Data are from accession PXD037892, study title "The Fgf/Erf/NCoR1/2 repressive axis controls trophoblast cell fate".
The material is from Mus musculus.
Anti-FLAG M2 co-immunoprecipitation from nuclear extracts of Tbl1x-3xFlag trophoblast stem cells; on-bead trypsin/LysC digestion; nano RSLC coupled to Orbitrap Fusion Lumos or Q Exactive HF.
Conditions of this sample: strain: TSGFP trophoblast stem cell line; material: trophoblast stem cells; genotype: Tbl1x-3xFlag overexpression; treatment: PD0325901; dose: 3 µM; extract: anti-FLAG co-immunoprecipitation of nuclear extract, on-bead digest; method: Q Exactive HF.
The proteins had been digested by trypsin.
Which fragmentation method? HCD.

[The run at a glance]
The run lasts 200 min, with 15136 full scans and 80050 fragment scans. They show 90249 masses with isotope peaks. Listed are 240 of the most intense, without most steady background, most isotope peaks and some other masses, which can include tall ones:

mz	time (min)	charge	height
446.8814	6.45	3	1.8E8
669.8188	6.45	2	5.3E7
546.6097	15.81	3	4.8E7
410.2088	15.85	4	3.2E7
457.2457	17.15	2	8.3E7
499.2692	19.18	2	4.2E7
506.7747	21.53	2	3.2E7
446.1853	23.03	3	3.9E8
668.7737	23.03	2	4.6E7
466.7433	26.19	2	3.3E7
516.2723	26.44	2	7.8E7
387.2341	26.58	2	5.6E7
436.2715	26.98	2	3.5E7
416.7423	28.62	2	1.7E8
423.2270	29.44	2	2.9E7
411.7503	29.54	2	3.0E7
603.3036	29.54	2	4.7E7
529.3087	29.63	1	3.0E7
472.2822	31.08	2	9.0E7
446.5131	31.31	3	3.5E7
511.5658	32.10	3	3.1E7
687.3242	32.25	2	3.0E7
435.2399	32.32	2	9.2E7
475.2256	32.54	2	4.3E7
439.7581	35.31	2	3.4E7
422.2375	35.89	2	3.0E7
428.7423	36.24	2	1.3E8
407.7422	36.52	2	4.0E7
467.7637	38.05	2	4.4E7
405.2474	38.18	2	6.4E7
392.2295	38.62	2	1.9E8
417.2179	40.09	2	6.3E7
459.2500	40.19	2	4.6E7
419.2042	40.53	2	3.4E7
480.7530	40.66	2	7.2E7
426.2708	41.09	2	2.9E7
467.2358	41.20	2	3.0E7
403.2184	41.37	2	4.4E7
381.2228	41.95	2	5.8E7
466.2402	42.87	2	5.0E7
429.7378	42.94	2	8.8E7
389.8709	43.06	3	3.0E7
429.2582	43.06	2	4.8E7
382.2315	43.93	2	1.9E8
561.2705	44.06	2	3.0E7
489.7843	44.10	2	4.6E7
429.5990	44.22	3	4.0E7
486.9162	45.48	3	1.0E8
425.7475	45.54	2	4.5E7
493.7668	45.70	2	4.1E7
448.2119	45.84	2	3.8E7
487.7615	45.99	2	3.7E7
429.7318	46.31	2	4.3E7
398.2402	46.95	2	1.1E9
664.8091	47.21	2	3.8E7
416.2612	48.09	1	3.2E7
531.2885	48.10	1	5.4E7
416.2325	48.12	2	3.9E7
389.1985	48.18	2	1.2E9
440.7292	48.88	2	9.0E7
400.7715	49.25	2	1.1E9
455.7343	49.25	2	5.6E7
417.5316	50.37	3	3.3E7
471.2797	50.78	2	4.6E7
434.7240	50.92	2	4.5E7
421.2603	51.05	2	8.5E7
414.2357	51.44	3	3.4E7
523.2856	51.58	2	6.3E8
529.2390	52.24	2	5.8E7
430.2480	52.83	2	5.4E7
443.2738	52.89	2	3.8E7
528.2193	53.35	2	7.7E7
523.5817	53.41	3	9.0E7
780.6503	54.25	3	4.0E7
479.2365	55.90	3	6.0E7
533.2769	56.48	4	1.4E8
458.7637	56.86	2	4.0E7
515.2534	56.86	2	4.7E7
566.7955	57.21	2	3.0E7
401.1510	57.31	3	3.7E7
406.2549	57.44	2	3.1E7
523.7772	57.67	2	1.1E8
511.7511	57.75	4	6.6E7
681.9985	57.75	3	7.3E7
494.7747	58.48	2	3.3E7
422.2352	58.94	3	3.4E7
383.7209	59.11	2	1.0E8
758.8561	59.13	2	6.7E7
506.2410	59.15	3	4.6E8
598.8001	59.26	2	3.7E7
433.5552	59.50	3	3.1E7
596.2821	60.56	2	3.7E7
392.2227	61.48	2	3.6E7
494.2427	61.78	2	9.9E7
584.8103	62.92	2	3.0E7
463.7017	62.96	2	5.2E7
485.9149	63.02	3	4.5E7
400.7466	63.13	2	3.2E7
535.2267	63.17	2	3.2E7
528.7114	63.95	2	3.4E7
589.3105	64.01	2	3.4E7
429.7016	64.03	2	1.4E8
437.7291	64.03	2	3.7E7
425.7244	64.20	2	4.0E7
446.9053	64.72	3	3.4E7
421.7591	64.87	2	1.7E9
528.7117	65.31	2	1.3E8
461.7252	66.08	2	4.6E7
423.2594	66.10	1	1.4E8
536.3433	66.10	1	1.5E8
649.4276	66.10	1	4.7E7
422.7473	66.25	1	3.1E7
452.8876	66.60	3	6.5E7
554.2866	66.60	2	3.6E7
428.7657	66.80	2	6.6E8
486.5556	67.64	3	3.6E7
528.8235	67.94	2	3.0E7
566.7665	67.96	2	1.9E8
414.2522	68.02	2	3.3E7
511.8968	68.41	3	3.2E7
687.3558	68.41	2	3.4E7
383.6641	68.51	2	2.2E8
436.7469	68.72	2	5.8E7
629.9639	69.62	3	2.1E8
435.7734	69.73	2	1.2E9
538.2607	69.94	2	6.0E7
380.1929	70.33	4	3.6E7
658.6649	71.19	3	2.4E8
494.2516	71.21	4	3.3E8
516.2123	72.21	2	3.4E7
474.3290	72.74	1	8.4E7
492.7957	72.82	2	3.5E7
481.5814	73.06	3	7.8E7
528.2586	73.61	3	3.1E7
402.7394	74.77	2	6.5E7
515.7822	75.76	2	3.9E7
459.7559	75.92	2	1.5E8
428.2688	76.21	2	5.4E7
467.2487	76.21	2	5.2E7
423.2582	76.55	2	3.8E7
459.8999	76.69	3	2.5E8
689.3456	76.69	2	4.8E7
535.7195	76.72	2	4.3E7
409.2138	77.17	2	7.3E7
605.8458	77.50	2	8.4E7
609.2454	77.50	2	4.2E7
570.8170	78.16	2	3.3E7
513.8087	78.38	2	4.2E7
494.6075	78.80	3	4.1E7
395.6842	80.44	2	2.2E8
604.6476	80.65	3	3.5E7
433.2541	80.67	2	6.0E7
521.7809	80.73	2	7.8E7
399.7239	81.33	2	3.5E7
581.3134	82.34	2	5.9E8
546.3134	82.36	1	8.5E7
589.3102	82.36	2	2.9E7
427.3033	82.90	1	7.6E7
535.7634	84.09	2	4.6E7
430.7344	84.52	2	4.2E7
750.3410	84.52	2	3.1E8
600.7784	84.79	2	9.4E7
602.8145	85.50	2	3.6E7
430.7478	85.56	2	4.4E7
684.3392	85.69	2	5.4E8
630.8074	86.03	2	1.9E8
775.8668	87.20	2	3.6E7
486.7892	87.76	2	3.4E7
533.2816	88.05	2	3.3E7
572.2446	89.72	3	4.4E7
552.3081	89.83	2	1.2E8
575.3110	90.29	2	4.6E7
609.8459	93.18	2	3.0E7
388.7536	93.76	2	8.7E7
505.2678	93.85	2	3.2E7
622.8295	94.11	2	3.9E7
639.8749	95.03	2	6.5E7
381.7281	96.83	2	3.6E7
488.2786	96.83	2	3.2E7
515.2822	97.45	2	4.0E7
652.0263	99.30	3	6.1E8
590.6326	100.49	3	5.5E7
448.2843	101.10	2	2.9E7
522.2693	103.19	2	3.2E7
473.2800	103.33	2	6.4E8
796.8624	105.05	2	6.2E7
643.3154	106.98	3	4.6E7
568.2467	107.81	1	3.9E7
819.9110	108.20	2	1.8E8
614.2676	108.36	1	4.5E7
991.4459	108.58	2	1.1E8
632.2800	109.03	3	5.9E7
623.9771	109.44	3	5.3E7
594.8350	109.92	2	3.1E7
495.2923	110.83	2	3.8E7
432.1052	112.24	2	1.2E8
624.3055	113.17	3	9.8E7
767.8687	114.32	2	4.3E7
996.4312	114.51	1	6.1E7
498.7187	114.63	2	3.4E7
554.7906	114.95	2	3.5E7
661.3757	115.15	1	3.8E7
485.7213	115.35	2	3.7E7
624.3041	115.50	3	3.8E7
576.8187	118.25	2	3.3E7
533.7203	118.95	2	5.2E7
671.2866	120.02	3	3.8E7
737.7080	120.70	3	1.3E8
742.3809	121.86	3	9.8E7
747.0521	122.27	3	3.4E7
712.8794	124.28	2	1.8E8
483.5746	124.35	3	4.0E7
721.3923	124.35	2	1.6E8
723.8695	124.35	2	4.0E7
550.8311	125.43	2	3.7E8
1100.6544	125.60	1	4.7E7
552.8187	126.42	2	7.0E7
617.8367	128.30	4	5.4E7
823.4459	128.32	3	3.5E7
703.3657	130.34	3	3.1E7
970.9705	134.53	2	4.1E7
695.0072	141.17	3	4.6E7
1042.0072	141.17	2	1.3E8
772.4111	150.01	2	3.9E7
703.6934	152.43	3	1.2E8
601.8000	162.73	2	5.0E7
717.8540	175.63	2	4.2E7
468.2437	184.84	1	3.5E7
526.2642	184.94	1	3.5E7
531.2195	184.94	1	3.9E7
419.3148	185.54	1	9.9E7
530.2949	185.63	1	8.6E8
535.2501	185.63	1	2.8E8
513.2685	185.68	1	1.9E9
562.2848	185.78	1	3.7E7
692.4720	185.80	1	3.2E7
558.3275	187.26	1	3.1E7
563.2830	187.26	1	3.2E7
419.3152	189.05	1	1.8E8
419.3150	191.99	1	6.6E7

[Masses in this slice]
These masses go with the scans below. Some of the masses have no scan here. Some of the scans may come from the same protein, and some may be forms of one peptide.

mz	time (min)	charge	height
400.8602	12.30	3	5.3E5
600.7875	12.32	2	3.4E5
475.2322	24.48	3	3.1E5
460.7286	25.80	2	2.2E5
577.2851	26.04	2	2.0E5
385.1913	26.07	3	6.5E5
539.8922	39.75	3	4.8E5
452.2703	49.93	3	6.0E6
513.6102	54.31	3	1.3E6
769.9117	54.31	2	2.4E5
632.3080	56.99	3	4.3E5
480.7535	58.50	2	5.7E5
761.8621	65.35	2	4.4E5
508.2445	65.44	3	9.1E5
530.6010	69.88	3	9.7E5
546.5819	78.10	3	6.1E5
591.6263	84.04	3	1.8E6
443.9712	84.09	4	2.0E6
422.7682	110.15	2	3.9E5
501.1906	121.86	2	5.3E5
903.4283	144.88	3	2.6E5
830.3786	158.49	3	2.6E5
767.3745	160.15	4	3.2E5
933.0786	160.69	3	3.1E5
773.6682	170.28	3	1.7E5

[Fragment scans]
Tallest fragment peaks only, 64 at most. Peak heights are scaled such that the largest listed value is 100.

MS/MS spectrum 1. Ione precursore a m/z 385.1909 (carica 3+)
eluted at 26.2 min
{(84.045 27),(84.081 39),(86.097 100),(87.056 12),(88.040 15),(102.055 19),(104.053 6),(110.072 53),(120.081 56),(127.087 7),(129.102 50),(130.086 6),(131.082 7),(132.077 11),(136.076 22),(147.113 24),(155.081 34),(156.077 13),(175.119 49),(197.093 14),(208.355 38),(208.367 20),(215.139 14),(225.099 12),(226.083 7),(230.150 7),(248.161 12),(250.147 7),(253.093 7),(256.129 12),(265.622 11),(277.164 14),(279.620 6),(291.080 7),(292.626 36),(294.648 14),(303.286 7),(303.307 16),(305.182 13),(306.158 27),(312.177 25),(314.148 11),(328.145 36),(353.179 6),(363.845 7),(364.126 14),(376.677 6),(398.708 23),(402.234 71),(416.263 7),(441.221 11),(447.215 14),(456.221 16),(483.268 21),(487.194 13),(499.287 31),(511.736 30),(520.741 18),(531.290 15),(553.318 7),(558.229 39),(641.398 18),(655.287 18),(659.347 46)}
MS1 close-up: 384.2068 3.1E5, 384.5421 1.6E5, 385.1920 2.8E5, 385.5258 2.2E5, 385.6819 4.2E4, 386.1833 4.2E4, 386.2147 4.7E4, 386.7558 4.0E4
Assignments: y(1) +K (147.113), y(2) +T (248.161), y(3) +G (305.182), y(4) +P (402.234), y(5) +P (499.287), y(5)²⁺ (250.147), b(4) (487.194), b(5) +A (558.229), b(5)²⁺ (279.620), b(6) +P (655.287), b(6)²⁺ (328.145), y(1)-H2O (129.102), y(1)-NH3 (130.086), y(2)-H2O (230.150), PGT internal (256.129), PPGT internal (353.179), Imm-K-NH3 (84.081), Imm-D (88.040), Imm-H (110.072), Imm-F (120.081)
Candidates, best first:
1. FSHDAPPPGTK (confident)

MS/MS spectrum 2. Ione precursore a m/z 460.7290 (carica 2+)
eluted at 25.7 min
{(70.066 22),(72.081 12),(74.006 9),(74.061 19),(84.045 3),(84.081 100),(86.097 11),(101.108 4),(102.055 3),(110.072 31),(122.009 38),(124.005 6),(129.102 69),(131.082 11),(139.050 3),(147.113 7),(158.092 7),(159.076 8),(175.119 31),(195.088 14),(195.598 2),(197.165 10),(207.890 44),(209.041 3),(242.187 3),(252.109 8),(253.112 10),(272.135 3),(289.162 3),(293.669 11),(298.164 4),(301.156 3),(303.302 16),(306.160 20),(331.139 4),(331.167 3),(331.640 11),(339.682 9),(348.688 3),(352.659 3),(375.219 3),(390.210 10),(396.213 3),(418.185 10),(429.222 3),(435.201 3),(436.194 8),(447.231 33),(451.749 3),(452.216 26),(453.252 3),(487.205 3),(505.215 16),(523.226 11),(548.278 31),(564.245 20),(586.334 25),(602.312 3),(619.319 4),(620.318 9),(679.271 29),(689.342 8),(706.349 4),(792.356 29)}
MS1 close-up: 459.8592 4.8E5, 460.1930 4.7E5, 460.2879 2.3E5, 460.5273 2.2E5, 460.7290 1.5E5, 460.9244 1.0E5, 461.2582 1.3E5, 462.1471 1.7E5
Assignments: y(1) +R (175.119), y(2) +M (306.160), y(3) +E (435.201), y(4) +E (564.245), y(5) +D (679.271), y(6) +L (792.356), b(2) +KL (242.187), y(1)-NH3 (158.092), a(1) (101.108), precursor-NH3²⁺ (452.216), LDEE internal (487.205), Imm-E-H2O (84.045), Imm-K-NH3 (84.081), Imm-L/I (86.097), Imm-E (102.055)
Candidates, best first:
1. KLDEEMR (confident)

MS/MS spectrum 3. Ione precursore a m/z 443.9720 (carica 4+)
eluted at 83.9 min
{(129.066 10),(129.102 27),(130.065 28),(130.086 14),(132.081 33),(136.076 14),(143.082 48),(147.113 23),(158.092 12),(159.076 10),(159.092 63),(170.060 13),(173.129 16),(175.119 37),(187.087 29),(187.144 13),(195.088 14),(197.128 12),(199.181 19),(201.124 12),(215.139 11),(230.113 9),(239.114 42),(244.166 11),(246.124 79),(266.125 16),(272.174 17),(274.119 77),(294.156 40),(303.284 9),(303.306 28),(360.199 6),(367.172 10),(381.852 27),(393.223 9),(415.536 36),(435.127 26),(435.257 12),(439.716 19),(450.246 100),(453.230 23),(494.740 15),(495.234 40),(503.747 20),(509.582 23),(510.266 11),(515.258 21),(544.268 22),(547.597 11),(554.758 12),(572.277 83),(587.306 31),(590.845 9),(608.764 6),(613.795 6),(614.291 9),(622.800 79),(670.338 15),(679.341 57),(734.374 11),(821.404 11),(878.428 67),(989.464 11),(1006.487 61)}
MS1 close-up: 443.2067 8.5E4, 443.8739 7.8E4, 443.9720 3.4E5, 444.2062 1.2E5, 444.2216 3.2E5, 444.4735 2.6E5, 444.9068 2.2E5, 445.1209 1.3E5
Assignments: y(1) +R (175.119), y(3) +AF (393.223), y(4) +G (450.246), y(5) +H (587.306), y(5)²⁺ (294.156), y(6) +F (734.374), y(7) +S (821.404), y(8) +G (878.428), y(8)²⁺ (439.716), y(9) +Q (1006.487), y(9)²⁺ (503.747), y(10)²⁺ +H (572.277), y(10)³⁺ (381.852), y(11)²⁺ +T (622.800), y(11)³⁺ (415.536), y(12)²⁺ +L (679.341), y(12)³⁺ (453.230), y(13)³⁺ +W (515.258), y(14)³⁺ +S (544.268), b(2) +AA (143.082), b(3) +S (230.113), y(1)-NH3 (158.092), y(9)-NH3 (989.464), y(9)-H2O²⁺ (494.740), y(9)-NH3²⁺ (495.234), y(11)-H2O²⁺ (613.795), y(11)-NH3²⁺ (614.291), y(12)-H2O²⁺ (670.338), GA internal (129.066), AS internal (159.076), LT-CO internal (187.144), HG internal (195.088), LT-H2O internal (197.128), LT internal (215.139), TH internal (239.114), SW-CO internal (246.124), HQ internal (266.125), SW internal (274.119), THQ internal (367.172), Imm-W (159.092)
Candidates, best first:
1. AASWLTHQGSFHGAFR (confident)

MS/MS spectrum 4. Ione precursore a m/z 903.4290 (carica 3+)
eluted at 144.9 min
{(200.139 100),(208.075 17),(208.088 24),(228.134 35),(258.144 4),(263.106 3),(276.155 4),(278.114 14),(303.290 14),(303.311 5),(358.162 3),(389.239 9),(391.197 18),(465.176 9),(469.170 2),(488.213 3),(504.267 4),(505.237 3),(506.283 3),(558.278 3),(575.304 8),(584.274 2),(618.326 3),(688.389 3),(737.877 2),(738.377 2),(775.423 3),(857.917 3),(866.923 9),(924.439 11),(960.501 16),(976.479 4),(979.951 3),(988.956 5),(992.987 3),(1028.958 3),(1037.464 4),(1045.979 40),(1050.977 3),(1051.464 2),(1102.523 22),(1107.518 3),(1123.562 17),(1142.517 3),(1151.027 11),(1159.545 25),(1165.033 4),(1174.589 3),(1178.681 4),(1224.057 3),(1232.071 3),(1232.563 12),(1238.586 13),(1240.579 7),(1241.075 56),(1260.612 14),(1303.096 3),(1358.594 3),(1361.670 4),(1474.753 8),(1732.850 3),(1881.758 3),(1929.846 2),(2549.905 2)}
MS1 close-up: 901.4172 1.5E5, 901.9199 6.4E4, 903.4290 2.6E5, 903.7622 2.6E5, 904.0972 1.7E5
Assignments: y(2) +EK (276.155), y(3) +I (389.239), y(4) +D (504.267), y(5) +A (575.304), y(6) +L (688.389), y(7) +S (775.423), y(9) +GQ (960.501), y(10) +Y (1123.562), y(11) +H (1260.612), y(12) +T (1361.670), y(13) +L (1474.753), y(13)²⁺ (737.877), y(15) +EE (1732.850), y(15)²⁺ (866.923), y(16)²⁺ +D (924.439), y(17)²⁺ +E (988.956), y(18)²⁺ +N (1045.979), y(19)²⁺ +L (1102.523), y(20)²⁺ +N (1159.545), y(21)²⁺ +Y (1241.075), b(2) +NI (228.134), b(3) +Y (391.197), b(4) +N (505.237), b(5) +L (618.326), y(2)-H2O (258.144), y(5)-NH3 (558.278), y(15)-H2O²⁺ (857.917), y(17)-H2O²⁺ (979.951), y(18)-NH3²⁺ (1037.464), y(20)-NH3²⁺ (1151.027), y(21)-H2O²⁺ (1232.071), y(21)-NH3²⁺ (1232.563), b(4)-NH3 (488.213), a(2) (200.139), YN internal (278.114), DIE internal (358.162), y(13)²⁺ 13C (738.377)
Candidates, best first:
1. NIYNLNEDEELTHYGQSLADIEK (confident)

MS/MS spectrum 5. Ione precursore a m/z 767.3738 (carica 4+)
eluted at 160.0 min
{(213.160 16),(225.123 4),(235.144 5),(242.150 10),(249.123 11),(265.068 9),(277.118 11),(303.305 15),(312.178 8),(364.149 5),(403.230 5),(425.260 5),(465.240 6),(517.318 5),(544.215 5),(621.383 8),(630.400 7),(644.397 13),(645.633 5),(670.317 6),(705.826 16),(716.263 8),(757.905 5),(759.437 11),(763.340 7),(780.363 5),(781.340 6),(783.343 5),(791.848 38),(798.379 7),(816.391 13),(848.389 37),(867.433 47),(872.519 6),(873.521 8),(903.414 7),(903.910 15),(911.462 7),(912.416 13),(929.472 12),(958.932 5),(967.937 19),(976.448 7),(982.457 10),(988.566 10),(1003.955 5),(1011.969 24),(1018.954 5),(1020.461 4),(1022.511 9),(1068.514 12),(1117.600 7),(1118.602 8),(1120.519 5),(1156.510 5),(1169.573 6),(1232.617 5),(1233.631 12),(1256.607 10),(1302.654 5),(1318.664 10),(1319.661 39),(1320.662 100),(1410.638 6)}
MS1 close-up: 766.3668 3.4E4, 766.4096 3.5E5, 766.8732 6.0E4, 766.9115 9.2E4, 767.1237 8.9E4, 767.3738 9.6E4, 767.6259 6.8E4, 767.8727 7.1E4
Assignments: y(2) +HR (312.178), y(3) +I (425.260), y(5) +PV (621.383), y(7) +PC[Methylthio] (867.433), y(8) +D (982.457), y(12) (1410.638), y(12)²⁺ (705.826), y(13)²⁺ +D (763.340), y(14)²⁺ +G (791.848), y(15)²⁺ +L (848.389), y(16)²⁺ +Q (912.416), y(17)²⁺ +Q (976.448), y(18)²⁺ +A (1011.969), y(19)²⁺ +L (1068.514), b(2) +LQ (242.150), b(7) (816.391), b(8) +L (929.472), y(14)-NH3²⁺ (783.343), y(16)-H2O²⁺ (903.414), y(16)-NH3²⁺ (903.910), y(17)-NH3²⁺ (967.937), b(2)-NH3 (225.123), b(7)-H2O (798.379), b(8)-H2O (911.462), VI internal (213.160)
Candidates, best first:
1. LQETASWLLAQQLGDGSFHDPC[Methylthio]PVIHR isolated at M+2 (confident)

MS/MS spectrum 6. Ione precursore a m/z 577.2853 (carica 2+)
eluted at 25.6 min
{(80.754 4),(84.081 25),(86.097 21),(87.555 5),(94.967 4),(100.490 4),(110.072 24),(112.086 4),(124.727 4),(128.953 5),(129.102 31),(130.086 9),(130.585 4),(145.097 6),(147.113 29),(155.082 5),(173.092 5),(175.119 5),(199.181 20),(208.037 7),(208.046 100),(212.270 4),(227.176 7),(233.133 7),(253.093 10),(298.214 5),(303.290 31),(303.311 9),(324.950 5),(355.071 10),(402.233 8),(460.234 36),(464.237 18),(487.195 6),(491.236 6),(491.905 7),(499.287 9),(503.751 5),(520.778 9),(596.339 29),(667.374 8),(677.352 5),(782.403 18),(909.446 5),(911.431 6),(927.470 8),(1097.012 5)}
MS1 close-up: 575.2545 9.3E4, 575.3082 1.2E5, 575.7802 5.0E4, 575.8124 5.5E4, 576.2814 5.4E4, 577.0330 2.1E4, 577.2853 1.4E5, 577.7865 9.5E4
Same neutral mass as scan 1, in a different charge state. The peaks in common include that scan's b(4), y(1), y(4) and y(5).
Assignments: y(1) +K (147.113), y(4) +PGT (402.233), y(5) +P (499.287), y(6) +P (596.339), y(7) +A (667.374), y(8) +D (782.403), y(9)²⁺ +H (460.234), y(10)²⁺ +S (503.751), b(4) (487.195), y(1)-H2O (129.102), y(1)-NH3 (130.086), Imm-K-NH3 (84.081), Imm-H (110.072)
Candidates, best first:
1. FSHDAPPPGTK (confident)

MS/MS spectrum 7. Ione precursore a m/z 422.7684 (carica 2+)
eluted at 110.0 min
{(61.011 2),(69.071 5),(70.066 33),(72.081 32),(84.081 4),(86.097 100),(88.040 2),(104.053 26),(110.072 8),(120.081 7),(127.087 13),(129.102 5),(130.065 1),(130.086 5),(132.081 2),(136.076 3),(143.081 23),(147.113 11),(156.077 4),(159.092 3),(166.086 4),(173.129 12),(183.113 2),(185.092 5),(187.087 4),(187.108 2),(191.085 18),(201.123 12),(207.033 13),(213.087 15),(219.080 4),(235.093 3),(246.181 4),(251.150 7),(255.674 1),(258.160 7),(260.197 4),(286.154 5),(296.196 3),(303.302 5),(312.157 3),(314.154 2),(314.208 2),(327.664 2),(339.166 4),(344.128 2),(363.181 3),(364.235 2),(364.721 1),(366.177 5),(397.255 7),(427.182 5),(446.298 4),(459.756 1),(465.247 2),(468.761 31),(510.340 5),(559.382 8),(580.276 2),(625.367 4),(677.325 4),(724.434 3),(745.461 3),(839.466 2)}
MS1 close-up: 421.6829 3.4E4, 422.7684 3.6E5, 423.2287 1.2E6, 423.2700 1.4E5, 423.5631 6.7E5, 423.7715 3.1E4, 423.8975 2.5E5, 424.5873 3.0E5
Assignments: y(1) +K (147.113), y(2) +V (246.181), y(4) +SI (446.298), y(5) +L (559.382), y(6) +W (745.461), b(2) +VW (286.154), y(1)-H2O (129.102), y(1)-NH3 (130.086), y(6)-NH3²⁺ (364.721), a(2) (258.160), LSI-H2O internal (296.196), LSI internal (314.208), Imm-V (72.081), Imm-K-NH3 (84.081), Imm-L/I (86.097), Imm-W (159.092)
Candidates, best first:
1. VWLSIVK (probable)
Likely interfering peptide: ISMPDVDLHIK/3 at m/z 423.23, with b(2) (201.123), y(2) (260.197), y(3) (397.255), y(4) (510.340), y(5) (625.367), y(6) (724.434), y(7) (839.466)

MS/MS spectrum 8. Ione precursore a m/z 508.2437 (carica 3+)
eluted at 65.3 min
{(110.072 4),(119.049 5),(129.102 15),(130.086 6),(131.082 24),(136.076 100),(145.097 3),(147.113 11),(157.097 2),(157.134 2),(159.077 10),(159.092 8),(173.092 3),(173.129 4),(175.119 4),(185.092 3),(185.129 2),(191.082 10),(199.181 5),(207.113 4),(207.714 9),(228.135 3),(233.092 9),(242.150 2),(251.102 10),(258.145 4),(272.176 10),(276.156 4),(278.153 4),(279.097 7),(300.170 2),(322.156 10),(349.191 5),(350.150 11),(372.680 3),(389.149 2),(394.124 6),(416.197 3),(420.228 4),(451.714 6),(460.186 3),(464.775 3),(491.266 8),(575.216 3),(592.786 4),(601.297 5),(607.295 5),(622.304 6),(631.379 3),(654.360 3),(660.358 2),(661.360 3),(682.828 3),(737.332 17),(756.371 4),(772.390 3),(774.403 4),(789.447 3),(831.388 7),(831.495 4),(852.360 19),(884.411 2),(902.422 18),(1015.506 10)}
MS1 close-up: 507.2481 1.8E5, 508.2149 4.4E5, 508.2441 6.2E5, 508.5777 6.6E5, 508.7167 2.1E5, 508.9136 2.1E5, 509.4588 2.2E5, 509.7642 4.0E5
Assignments: y(1) +K (147.113), y(2) +E (276.156), y(5) +TTE (607.295), y(6)²⁺ +H (372.680), y(7) +S (831.388), y(7)²⁺ (416.197), y(8) +A (902.422), y(8)²⁺ (451.714), y(9) +I (1015.506), y(10)²⁺ +W (601.297), y(11)²⁺ +Y (682.828), b(2) +SA (159.077), y(1)-H2O (129.102), y(1)-NH3 (130.086), y(2)-H2O (258.145), y(8)-H2O (884.411), y(10)-NH3²⁺ (592.786), a(2) (131.082), IA-CO internal (157.134), IA internal (185.129), WI-CO internal (272.176), WI internal (300.170), YW-CO internal (322.156), YW internal (350.150), Imm-H (110.072), Imm-Y (136.076), Imm-W (159.092)
Candidates, best first:
1. SAYWIASHTTEEK (confident)

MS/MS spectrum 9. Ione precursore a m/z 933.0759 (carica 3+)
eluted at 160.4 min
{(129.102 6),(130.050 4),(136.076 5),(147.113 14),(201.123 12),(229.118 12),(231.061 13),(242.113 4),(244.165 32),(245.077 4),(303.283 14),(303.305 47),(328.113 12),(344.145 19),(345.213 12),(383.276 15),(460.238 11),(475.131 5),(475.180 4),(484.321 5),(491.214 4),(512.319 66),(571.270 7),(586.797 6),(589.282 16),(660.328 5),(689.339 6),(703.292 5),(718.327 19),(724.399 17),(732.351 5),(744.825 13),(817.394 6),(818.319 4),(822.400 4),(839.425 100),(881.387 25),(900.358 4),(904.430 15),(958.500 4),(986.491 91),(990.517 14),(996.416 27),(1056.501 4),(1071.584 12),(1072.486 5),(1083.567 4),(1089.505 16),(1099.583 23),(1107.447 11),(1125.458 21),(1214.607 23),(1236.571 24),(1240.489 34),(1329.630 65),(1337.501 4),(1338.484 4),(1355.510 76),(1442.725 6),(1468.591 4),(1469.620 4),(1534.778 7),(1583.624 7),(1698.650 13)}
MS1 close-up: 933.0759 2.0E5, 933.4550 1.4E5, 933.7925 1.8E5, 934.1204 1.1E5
Assignments: y(1) +K (147.113), y(2) +P (244.165), y(3) +T (345.213), y(4) +D (460.238), y(5) +E (589.282), y(6) +E (718.327), y(7) +Y (881.387), y(8) +D (996.416), y(9) +E (1125.458), y(10) +D (1240.489), y(11) +D (1355.510), y(12) +L (1468.591), y(13) +D (1583.624), y(14) +D (1698.650), b(3) +RII (383.276), b(4) +E (512.319), b(6) +PD (724.399), b(7) +D (839.425), b(8) +F (986.491), b(9) +L (1099.583), b(10) +D (1214.607), b(11) +D (1329.630), b(12) +L (1442.725), y(1)-H2O (129.102), y(5)-H2O (571.270), y(9)-H2O (1107.447), y(11)-H2O (1337.501), y(11)-NH3 (1338.484), b(7)-NH3 (822.400), a(4) (484.321), a(8) (958.500), a(9) (1071.584), LD-CO internal (201.123), LD internal (229.118), DD internal (231.061), DE internal (245.077), PDD internal (328.113), LDD internal (344.145), DDED internal (475.131), PDDF internal (475.180), DDFL internal (491.214), PDDFLD internal (703.292), Imm-Y (136.076)
Candidates, best first:
1. RIIEPDDFLDDLDDEDYEEDTPK (confident)
Likely interfering peptide: SGPFGQIFRPDNFVFGQSGAGNNWAK/3 at m/z 933.45, with b(3) (242.113), y(6) (689.339), y(8) (817.394), y(9) (904.430), b(9) (990.517), y(11) (1089.505), y(12) (1236.571)

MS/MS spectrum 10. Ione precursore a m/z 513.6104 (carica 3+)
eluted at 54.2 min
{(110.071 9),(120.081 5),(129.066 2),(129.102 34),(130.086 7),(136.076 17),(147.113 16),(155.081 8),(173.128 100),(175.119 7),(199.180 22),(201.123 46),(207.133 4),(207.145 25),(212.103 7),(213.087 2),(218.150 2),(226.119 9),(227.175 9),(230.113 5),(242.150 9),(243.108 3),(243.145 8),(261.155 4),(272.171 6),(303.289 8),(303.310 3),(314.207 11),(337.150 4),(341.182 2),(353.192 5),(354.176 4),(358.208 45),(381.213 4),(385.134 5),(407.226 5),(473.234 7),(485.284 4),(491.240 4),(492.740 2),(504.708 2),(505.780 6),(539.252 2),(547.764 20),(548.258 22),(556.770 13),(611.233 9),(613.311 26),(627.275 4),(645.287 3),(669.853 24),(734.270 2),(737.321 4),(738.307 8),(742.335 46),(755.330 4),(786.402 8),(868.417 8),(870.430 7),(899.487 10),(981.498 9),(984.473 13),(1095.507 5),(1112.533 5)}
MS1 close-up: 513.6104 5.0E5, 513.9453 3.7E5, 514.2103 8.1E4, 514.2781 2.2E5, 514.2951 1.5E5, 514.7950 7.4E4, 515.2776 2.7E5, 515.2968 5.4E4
Assignments: y(1) +K (147.113), y(2) +N (261.155), y(3) +P (358.208), y(4) +D (473.234), y(6) +GD (645.287), y(7) +P (742.335), y(8) +K (870.430), y(9) +N (984.473), y(9)²⁺ (492.740), y(10) +Q (1112.533), y(10)²⁺ (556.770), y(11)²⁺ +I (613.311), y(12)²⁺ +L (669.853), b(2) +SL (201.123), b(3) +L (314.207), y(1)-H2O (129.102), y(1)-NH3 (130.086), y(2)-H2O (243.145), y(3)-NH3 (341.182), y(6)-H2O (627.275), y(10)-NH3 (1095.507), y(10)-H2O²⁺ (547.764), y(10)-NH3²⁺ (548.258), a(2) (173.128), PG internal (155.081), LL-CO internal (199.180), PN internal (212.103), DP internal (213.087), LL internal (227.175), IQ internal (242.150), QN internal (243.108), PGDD internal (385.134)
Candidates, best first:
1. SLLIQNKPGDDPNK (confident)

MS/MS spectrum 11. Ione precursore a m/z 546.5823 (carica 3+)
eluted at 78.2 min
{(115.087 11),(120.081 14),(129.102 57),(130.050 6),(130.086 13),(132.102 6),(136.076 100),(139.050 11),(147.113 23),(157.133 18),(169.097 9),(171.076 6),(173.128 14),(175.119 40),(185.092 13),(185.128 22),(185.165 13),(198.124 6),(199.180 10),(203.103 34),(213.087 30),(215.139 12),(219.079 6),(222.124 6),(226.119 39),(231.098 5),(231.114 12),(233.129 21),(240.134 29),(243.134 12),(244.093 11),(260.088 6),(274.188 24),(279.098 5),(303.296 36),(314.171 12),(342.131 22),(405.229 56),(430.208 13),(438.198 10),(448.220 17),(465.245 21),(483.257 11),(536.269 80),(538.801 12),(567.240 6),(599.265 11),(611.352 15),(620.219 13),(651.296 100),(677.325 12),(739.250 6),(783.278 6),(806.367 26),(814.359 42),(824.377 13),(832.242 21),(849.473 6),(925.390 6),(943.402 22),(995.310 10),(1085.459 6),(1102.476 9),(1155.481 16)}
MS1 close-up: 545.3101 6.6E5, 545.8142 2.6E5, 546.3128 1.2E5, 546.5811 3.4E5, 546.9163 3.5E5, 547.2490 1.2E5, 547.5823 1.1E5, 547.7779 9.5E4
Assignments: y(1) +R (175.119), y(2) +V (274.188), y(3) +M (405.229), y(4) +M (536.269), y(5) +D (651.296), y(6) +Y (814.359), y(7) +E (943.402), y(9) +PD (1155.481), b(4) (483.257), b(7) +PDE (824.377), b(9) +YD (1102.476), y(7)-H2O (925.390), b(2)-H2O (240.134), b(3)-H2O²⁺ (169.097), b(4)-H2O (465.245), b(4)-H2O²⁺ (233.129), b(6)-H2O (677.325), b(7)-H2O (806.367), PD-CO internal (185.092), PQ-CO internal (198.124), PD internal (213.087), PQ internal (226.119), MV internal (231.114), YD internal (279.098), PDE internal (342.131), PQPD internal (438.198), PQPDE internal (567.240), PDEYD internal (620.219), Imm-Y (136.076)
Candidates, best first:
1. EKPQPDEYDMMVR (confident)

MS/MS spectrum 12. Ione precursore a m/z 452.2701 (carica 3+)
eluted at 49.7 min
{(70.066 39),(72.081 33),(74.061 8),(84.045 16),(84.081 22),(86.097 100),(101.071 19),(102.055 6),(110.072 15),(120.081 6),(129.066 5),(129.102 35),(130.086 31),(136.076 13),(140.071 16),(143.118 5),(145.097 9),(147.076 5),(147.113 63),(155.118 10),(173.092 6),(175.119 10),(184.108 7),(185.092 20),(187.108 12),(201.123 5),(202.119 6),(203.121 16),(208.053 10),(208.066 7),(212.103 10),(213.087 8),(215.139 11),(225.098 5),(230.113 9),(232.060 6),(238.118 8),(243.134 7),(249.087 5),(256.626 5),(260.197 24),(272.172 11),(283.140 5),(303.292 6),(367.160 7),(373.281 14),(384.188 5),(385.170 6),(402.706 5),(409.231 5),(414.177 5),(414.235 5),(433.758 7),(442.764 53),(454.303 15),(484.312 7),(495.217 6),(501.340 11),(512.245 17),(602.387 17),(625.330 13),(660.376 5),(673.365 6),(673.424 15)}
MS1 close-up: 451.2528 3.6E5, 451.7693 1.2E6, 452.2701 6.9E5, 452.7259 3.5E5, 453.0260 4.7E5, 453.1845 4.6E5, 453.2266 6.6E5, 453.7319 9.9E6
Assignments: y(1) +K (147.113), y(1)²⁺ (74.061), y(2) +L (260.197), y(3) +L (373.281), y(5) +QT (602.387), y(6) +A (673.424), y(1)-H2O (129.102), y(1)-NH3 (130.086), AQTL internal (414.235), Imm-Q-NH3 (84.045), Imm-K-NH3 (84.081), Imm-L/I (86.097), Imm-Q (101.071), Imm-H (110.072)
Candidates, best first:
1. KIM[Oxidation]HRAQTLLK (possible)

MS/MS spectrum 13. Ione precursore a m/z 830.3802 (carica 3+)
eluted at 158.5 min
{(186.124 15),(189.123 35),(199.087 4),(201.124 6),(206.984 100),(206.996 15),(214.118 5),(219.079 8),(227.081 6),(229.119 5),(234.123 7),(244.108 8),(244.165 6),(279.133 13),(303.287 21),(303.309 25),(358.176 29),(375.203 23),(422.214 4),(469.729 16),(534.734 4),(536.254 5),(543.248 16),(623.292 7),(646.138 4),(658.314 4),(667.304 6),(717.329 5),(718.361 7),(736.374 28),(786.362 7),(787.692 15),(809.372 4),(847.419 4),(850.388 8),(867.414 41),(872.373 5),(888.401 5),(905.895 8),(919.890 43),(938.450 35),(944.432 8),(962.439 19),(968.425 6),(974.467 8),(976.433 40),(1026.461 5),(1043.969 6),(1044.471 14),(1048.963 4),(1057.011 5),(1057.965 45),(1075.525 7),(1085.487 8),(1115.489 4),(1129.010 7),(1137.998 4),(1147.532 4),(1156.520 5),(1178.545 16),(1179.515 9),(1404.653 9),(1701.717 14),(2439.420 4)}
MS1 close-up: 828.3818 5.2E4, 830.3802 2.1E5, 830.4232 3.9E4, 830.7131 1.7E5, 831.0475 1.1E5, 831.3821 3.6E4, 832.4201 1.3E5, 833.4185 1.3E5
Assignments: y(2) +GL (189.123), y(3) +W (375.203), y(8) (974.467), y(9) +T (1075.525), y(11)²⁺ +EE (667.304), y(12) +A (1404.653), b(2) +NV (214.118), b(4) +AH (422.214), b(5) +N (536.254), b(6) +S (623.292), b(7) +L (736.374), b(8) +M (867.414), b(9) +A (938.450), b(9)²⁺ (469.729), b(10) +M[Oxidation] (1085.487), b(10)²⁺ (543.248), b(11) +A (1156.520), b(16) (1701.717), b(17)²⁺ +H (919.890), b(18)²⁺ +L (976.433), b(19)²⁺ +Y (1057.965), b(21)²⁺ +WG (1179.515), y(17)-H2O²⁺ (968.425), b(7)-H2O (718.361), b(8)-NH3 (850.388), b(10)-NH3²⁺ (534.734), b(19)-H2O²⁺ (1048.963), a(2) (186.124), SL internal (201.124), AM[Oxidation] internal (219.079), WG internal (244.108)
Candidates, best first:
1. NVAHNSLMAM[Oxidation]AEETGEHLYWGL (confident)

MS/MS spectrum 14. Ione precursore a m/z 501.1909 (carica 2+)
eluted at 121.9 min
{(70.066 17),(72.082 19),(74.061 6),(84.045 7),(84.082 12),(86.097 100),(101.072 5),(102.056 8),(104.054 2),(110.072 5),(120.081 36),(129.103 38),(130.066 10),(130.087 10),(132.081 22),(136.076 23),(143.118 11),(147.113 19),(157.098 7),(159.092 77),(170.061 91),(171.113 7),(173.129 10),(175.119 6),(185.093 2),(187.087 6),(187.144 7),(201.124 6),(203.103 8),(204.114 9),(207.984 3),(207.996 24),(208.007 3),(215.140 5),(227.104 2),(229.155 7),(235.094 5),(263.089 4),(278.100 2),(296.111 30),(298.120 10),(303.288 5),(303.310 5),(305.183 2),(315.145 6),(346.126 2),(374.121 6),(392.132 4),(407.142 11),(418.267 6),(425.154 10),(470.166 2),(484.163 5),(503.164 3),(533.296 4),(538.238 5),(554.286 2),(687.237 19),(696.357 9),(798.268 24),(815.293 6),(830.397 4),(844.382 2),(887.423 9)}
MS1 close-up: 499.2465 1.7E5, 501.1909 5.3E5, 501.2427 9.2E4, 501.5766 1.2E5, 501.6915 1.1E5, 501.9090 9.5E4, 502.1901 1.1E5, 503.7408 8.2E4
Assignments: y(1) +K (147.113), y(2) +C[Methylthio] (296.111), y(3) +E (425.154), y(4) +I (538.238), y(5) +C[Methylthio] (687.237), y(6) +Q (815.293), b(2) +WQ (315.145), y(1)-H2O (129.103), y(1)-NH3 (130.087), y(2)-H2O (278.100), y(3)-H2O (407.142), y(6)-NH3 (798.268), b(2)-NH3 (298.120), C[Methylthio]IE-H2O internal (374.121), C[Methylthio]IE internal (392.132), Imm-E-H2O (84.045), Imm-K-NH3 (84.082), Imm-L/I (86.097), Imm-Q (101.072), Imm-E (102.056), Imm-W (159.092)
Candidates, best first:
1. WQC[Methylthio]IEC[Methylthio]K (confident)
Likely interfering peptide: TTEMETIYDLGTK/3 at m/z 501.24, with b(2) (203.103), y(3) (305.183), y(4) (418.267), y(5) (533.296), y(6) (696.357)

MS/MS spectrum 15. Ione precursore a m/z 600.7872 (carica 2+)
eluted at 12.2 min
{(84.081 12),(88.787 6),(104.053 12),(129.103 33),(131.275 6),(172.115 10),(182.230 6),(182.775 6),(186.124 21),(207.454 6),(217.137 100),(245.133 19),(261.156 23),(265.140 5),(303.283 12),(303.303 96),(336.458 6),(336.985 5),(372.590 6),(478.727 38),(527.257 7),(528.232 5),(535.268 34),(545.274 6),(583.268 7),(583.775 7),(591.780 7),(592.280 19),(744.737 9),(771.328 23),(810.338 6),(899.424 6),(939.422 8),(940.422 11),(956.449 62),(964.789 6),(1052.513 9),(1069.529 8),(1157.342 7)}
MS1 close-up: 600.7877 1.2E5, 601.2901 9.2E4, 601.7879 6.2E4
Assignments: y(2) +NK (261.156), y(4) +HE (527.257), y(6) +DE (771.328), y(7) +K (899.424), y(8) +G (956.449), y(8)²⁺ (478.727), y(9) +L (1069.529), y(9)²⁺ (535.268), b(2) +ML (245.133), b(5) +GKD (545.274), b(8) +EHE (940.422), y(1)-H2O (129.103), y(8)-NH3 (939.422), a(2) (217.137), precursor-H2O²⁺ (591.780), precursor-NH3²⁺ (592.280), GK internal (186.124), Imm-K-NH3 (84.081), Imm-M (104.053)
Candidates, best first:
1. MLGKDEHENK (confident)

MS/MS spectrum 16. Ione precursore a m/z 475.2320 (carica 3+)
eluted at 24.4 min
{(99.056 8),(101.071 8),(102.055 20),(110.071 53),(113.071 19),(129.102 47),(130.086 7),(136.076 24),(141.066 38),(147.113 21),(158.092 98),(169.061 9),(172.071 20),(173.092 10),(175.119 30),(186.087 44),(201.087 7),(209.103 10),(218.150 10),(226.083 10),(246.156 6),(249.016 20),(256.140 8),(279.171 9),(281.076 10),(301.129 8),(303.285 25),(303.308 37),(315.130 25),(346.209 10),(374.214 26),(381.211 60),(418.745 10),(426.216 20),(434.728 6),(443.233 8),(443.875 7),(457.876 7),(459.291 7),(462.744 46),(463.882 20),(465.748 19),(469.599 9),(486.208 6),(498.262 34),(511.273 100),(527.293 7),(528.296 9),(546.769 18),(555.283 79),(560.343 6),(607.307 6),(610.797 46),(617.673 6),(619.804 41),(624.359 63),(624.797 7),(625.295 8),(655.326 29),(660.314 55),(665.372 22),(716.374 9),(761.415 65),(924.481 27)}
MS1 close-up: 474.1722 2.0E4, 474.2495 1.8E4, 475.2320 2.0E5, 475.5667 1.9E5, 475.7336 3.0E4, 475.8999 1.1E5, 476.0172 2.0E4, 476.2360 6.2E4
Assignments: y(1) +R (175.119), y(2) +A (246.156), y(3) +Q (374.214), y(4) +H (511.273), y(4)²⁺ (256.140), y(5) +I (624.359), y(6) +H (761.415), y(6)²⁺ (381.211), y(7) +Y (924.481), y(7)²⁺ (462.744), y(8)²⁺ +A (498.262), y(9)²⁺ +N (555.283), y(10)²⁺ +E (619.804), y(11)²⁺ +A (655.326), b(2) +NA (186.087), b(3) +E (315.130), y(9)-NH3²⁺ (546.769), y(10)-H2O²⁺ (610.797), b(2)-NH3 (169.061), a(2) (158.092), AE-CO internal (173.092), AE internal (201.087), YH internal (301.129), NAYH internal (486.208), Imm-Q (101.071), Imm-E (102.055), Imm-H (110.071), Imm-Y (136.076)
Candidates, best first:
1. NAENAYHIHQAR (confident)

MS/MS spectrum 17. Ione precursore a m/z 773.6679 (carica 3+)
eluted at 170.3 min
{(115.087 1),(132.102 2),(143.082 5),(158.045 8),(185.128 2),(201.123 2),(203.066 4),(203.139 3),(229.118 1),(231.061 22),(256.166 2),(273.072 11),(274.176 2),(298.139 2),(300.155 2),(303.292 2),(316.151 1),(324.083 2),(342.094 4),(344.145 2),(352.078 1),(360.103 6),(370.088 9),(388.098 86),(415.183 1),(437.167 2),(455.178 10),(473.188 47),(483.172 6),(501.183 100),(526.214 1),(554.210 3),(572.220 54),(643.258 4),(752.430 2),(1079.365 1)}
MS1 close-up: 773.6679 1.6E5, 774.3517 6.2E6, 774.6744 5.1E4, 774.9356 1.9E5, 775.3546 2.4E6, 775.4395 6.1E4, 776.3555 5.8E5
Assignments: y(9) (1079.365), b(8) (752.430)
Candidates, best first:
1. KGPDGLALPNNYC[Methylthio]DFC[Methylthio]LGDSK (possible)

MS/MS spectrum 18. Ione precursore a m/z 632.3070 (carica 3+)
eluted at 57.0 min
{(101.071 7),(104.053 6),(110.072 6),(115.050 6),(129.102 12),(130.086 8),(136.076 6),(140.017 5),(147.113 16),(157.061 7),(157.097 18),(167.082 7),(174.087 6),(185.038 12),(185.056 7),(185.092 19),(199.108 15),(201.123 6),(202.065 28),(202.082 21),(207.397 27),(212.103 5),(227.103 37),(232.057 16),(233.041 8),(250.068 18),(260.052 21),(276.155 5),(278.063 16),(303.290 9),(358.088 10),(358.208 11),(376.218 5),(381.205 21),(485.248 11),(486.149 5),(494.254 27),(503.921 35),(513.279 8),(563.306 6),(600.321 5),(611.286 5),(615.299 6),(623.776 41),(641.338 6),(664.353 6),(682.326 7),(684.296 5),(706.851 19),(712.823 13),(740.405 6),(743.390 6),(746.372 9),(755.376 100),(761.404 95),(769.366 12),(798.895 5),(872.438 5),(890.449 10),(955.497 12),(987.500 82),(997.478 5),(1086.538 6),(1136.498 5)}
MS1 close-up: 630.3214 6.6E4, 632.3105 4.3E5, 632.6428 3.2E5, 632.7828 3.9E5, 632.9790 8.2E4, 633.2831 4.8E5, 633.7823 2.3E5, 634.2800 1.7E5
Assignments: y(1) +K (147.113), y(4) +SAA (376.218), y(5) +H (513.279), y(6) +Q (641.338), y(7) +V (740.405), y(10) +GSA (955.497), y(11) +M (1086.538), y(15)²⁺ (706.851), y(16)²⁺ +P (755.376), y(17)²⁺ +S (798.895), b(2) +SN (202.082), y(1)-H2O (129.102), y(1)-NH3 (130.086), y(2)-NH3 (201.123), y(4)-H2O (358.208), y(16)-H2O²⁺ (746.372), b(2)-NH3 (185.056), a(2) (174.087), Imm-Q (101.071), Imm-M (104.053), Imm-H (110.072)
Candidates, best first:
1. SNPSPPSAAMGSAVQHSAAK (confident)
Likely interfering peptide: QC[Methylthio]PEPTSTVEK/2 at m/z 632.78, with y(2) (276.155), b(2) (278.063), y(5) (563.306), y(6) (664.353), y(7) (761.404), y(8) (890.449), y(9) (987.500), y(10) (1136.498)

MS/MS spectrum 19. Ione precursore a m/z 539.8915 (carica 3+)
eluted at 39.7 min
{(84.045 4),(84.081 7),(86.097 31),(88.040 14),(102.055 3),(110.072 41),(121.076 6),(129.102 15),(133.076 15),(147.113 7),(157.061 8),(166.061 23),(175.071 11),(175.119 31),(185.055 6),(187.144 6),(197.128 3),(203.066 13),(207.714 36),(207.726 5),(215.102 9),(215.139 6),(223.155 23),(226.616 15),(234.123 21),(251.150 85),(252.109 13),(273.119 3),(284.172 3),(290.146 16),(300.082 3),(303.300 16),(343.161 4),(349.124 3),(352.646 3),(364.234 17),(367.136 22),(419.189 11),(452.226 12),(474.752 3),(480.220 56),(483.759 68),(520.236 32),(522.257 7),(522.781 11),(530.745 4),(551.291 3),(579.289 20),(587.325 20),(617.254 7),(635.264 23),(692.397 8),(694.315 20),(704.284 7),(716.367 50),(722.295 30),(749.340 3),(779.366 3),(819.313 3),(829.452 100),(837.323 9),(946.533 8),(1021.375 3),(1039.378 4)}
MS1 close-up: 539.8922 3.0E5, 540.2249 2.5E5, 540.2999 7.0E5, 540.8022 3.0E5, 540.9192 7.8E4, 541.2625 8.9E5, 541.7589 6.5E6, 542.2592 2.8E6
Assignments: y(1) +R (175.119), y(2) +D (290.146), y(3) +E (419.189), y(4) +T (520.236), y(5) +D (635.264), y(6) +S (722.295), y(7) +D (837.323), y(9) +DS (1039.378), b(2) +HN (252.109), b(3) +D (367.136), b(4) +I (480.220), b(5) +V (579.289), b(6) +D (694.315), y(2)-NH3 (273.119), y(5)-H2O (617.254), y(6)-H2O (704.284), y(6)-H2O²⁺ (352.646), y(7)-H2O (819.313), y(9)-H2O (1021.375), b(3)-H2O (349.124), a(4) (452.226), a(5) (551.291), NDI internal (343.161), Imm-E-H2O (84.045), Imm-L/I (86.097), Imm-D (88.040), Imm-E (102.055), Imm-H (110.072)
Candidates, best first:
1. HNDIVDSDSDTEDR (confident)

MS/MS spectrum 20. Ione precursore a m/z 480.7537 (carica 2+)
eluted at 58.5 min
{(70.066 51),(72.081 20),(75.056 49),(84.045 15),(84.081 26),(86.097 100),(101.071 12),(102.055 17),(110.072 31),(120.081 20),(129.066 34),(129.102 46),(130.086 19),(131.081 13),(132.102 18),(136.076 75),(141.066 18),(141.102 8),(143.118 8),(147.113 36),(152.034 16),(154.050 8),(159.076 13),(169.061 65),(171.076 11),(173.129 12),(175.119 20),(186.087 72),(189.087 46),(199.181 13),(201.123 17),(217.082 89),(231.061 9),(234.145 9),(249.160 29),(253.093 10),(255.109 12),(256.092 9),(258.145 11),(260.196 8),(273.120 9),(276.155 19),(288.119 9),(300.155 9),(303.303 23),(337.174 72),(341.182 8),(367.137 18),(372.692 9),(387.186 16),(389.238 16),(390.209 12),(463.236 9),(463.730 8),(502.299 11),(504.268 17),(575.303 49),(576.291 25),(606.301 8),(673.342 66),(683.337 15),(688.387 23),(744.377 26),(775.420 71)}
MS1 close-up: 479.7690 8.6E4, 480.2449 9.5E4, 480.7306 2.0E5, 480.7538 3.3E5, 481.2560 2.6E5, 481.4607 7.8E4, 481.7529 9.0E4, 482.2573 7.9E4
Compared with scan 4, the neutral mass is about 1747.77 Da lighter. Recurring here: that scan's y(2), y(3), y(4), y(5), y(6) and y(7).
Assignments: y(1) +K (147.113), y(2) +E (276.155), y(3) +I (389.238), y(4) +D (504.268), y(5) +A (575.303), y(6) +L (688.387), y(7) +S (775.420), b(2) +GQ (186.087), b(3) +S (273.120), y(1)-H2O (129.102), y(1)-NH3 (130.086), y(2)-H2O (258.145), b(2)-NH3 (169.061), b(3)-H2O (255.109), b(3)-NH3 (256.092), LAD internal (300.155), SLAD internal (387.186), Imm-E-H2O (84.045), Imm-K-NH3 (84.081), Imm-L/I (86.097), Imm-Q (101.071), Imm-E (102.055)
Candidates, best first:
1. GQSLADIEK (confident)

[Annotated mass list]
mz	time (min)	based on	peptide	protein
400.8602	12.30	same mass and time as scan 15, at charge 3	MLGKDEHENK	Nop14
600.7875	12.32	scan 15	MLGKDEHENK	Nop14
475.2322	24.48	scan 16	NAENAYHIHQAR	Ino80
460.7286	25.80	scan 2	KLDEEMR	Ino80
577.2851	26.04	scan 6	FSHDAPPPGTK	Ino80
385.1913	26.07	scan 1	FSHDAPPPGTK	Ino80
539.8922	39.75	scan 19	HNDIVDSDSDTEDR	Nop14
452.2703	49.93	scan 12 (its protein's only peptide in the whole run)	KIM[Oxidation]HRAQTLLK (uncertain)	Pde11a, if the peptide is right (rests on one peptide)
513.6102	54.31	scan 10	SLLIQNKPGDDPNK	Nup214
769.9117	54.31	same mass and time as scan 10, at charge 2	SLLIQNKPGDDPNK	Nup214
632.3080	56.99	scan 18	SNPSPPSAAMGSAVQHSAAK	Nup214
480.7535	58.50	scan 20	GQSLADIEK	Nop14
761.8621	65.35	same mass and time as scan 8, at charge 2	SAYWIASHTTEEK	C4b (or a close relative)
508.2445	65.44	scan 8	SAYWIASHTTEEK	C4b (or a close relative)
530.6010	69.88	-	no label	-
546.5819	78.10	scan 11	EKPQPDEYDMMVR	Nop14
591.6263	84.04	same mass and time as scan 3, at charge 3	AASWLTHQGSFHGAFR	C4b
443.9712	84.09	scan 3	AASWLTHQGSFHGAFR	C4b
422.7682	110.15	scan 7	VWLSIVK	Ino80
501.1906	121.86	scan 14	WQC[Methylthio]IEC[Methylthio]K	Dpf2 (or a close relative)
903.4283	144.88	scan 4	NIYNLNEDEELTHYGQSLADIEK	Nop14
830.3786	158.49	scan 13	NVAHNSLMAM[Oxidation]AEETGEHLYWGL	C4b
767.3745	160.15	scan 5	LQETASWLLAQQLGDGSFHDPC[Methylthio]PVIHR isolated at M+2	C4b (or a close relative)
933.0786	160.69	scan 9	RIIEPDDFLDDLDDEDYEEDTPK	Dpf2
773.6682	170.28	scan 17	KGPDGLALPNNYC[Methylthio]DFC[Methylthio]LGDSK (uncertain)	Dpf2, if the peptide is right

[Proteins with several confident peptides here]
- Scans 1, 2, 6, 7 and 16: 4 peptides of Chromatin-remodeling ATPase INO80 (Ino80, Q6ZPV2). These scans cover residues 256-266, 282-288, 372-378 and 456-467 of its 1559 residues.
- Scans 3, 5, 8 and 13: 4 peptides of Complement C4-B (C4b, P01029). These scans cover residues 1096-1122, 1207-1228, 1281-1296 and 1309-1321 of its 1738 residues. 2 of the peptides could also come from a close relative.
- Scans 4, 11, 15, 19 and 20: 5 peptides of Nucleolar protein 14 (Nop14, Q8R3N1). These scans cover residues 117-153, 244-256 and 295-304 of its 860 residues.
- Scans 9 and 14: 2 peptides of Zinc finger protein ubi-d4 (Dpf2, Q61103). These scans cover residues 156-178 and 322-328 of its 391 residues. 1 of the peptides could also come from a close relative. Scan 17 may belong here too.
- Scans 10 and 18: 2 peptides of Nuclear pore complex protein Nup214 (Nup214, Q80U93). These scans cover residues 66-79 and 1136-1155 of its 2085 residues.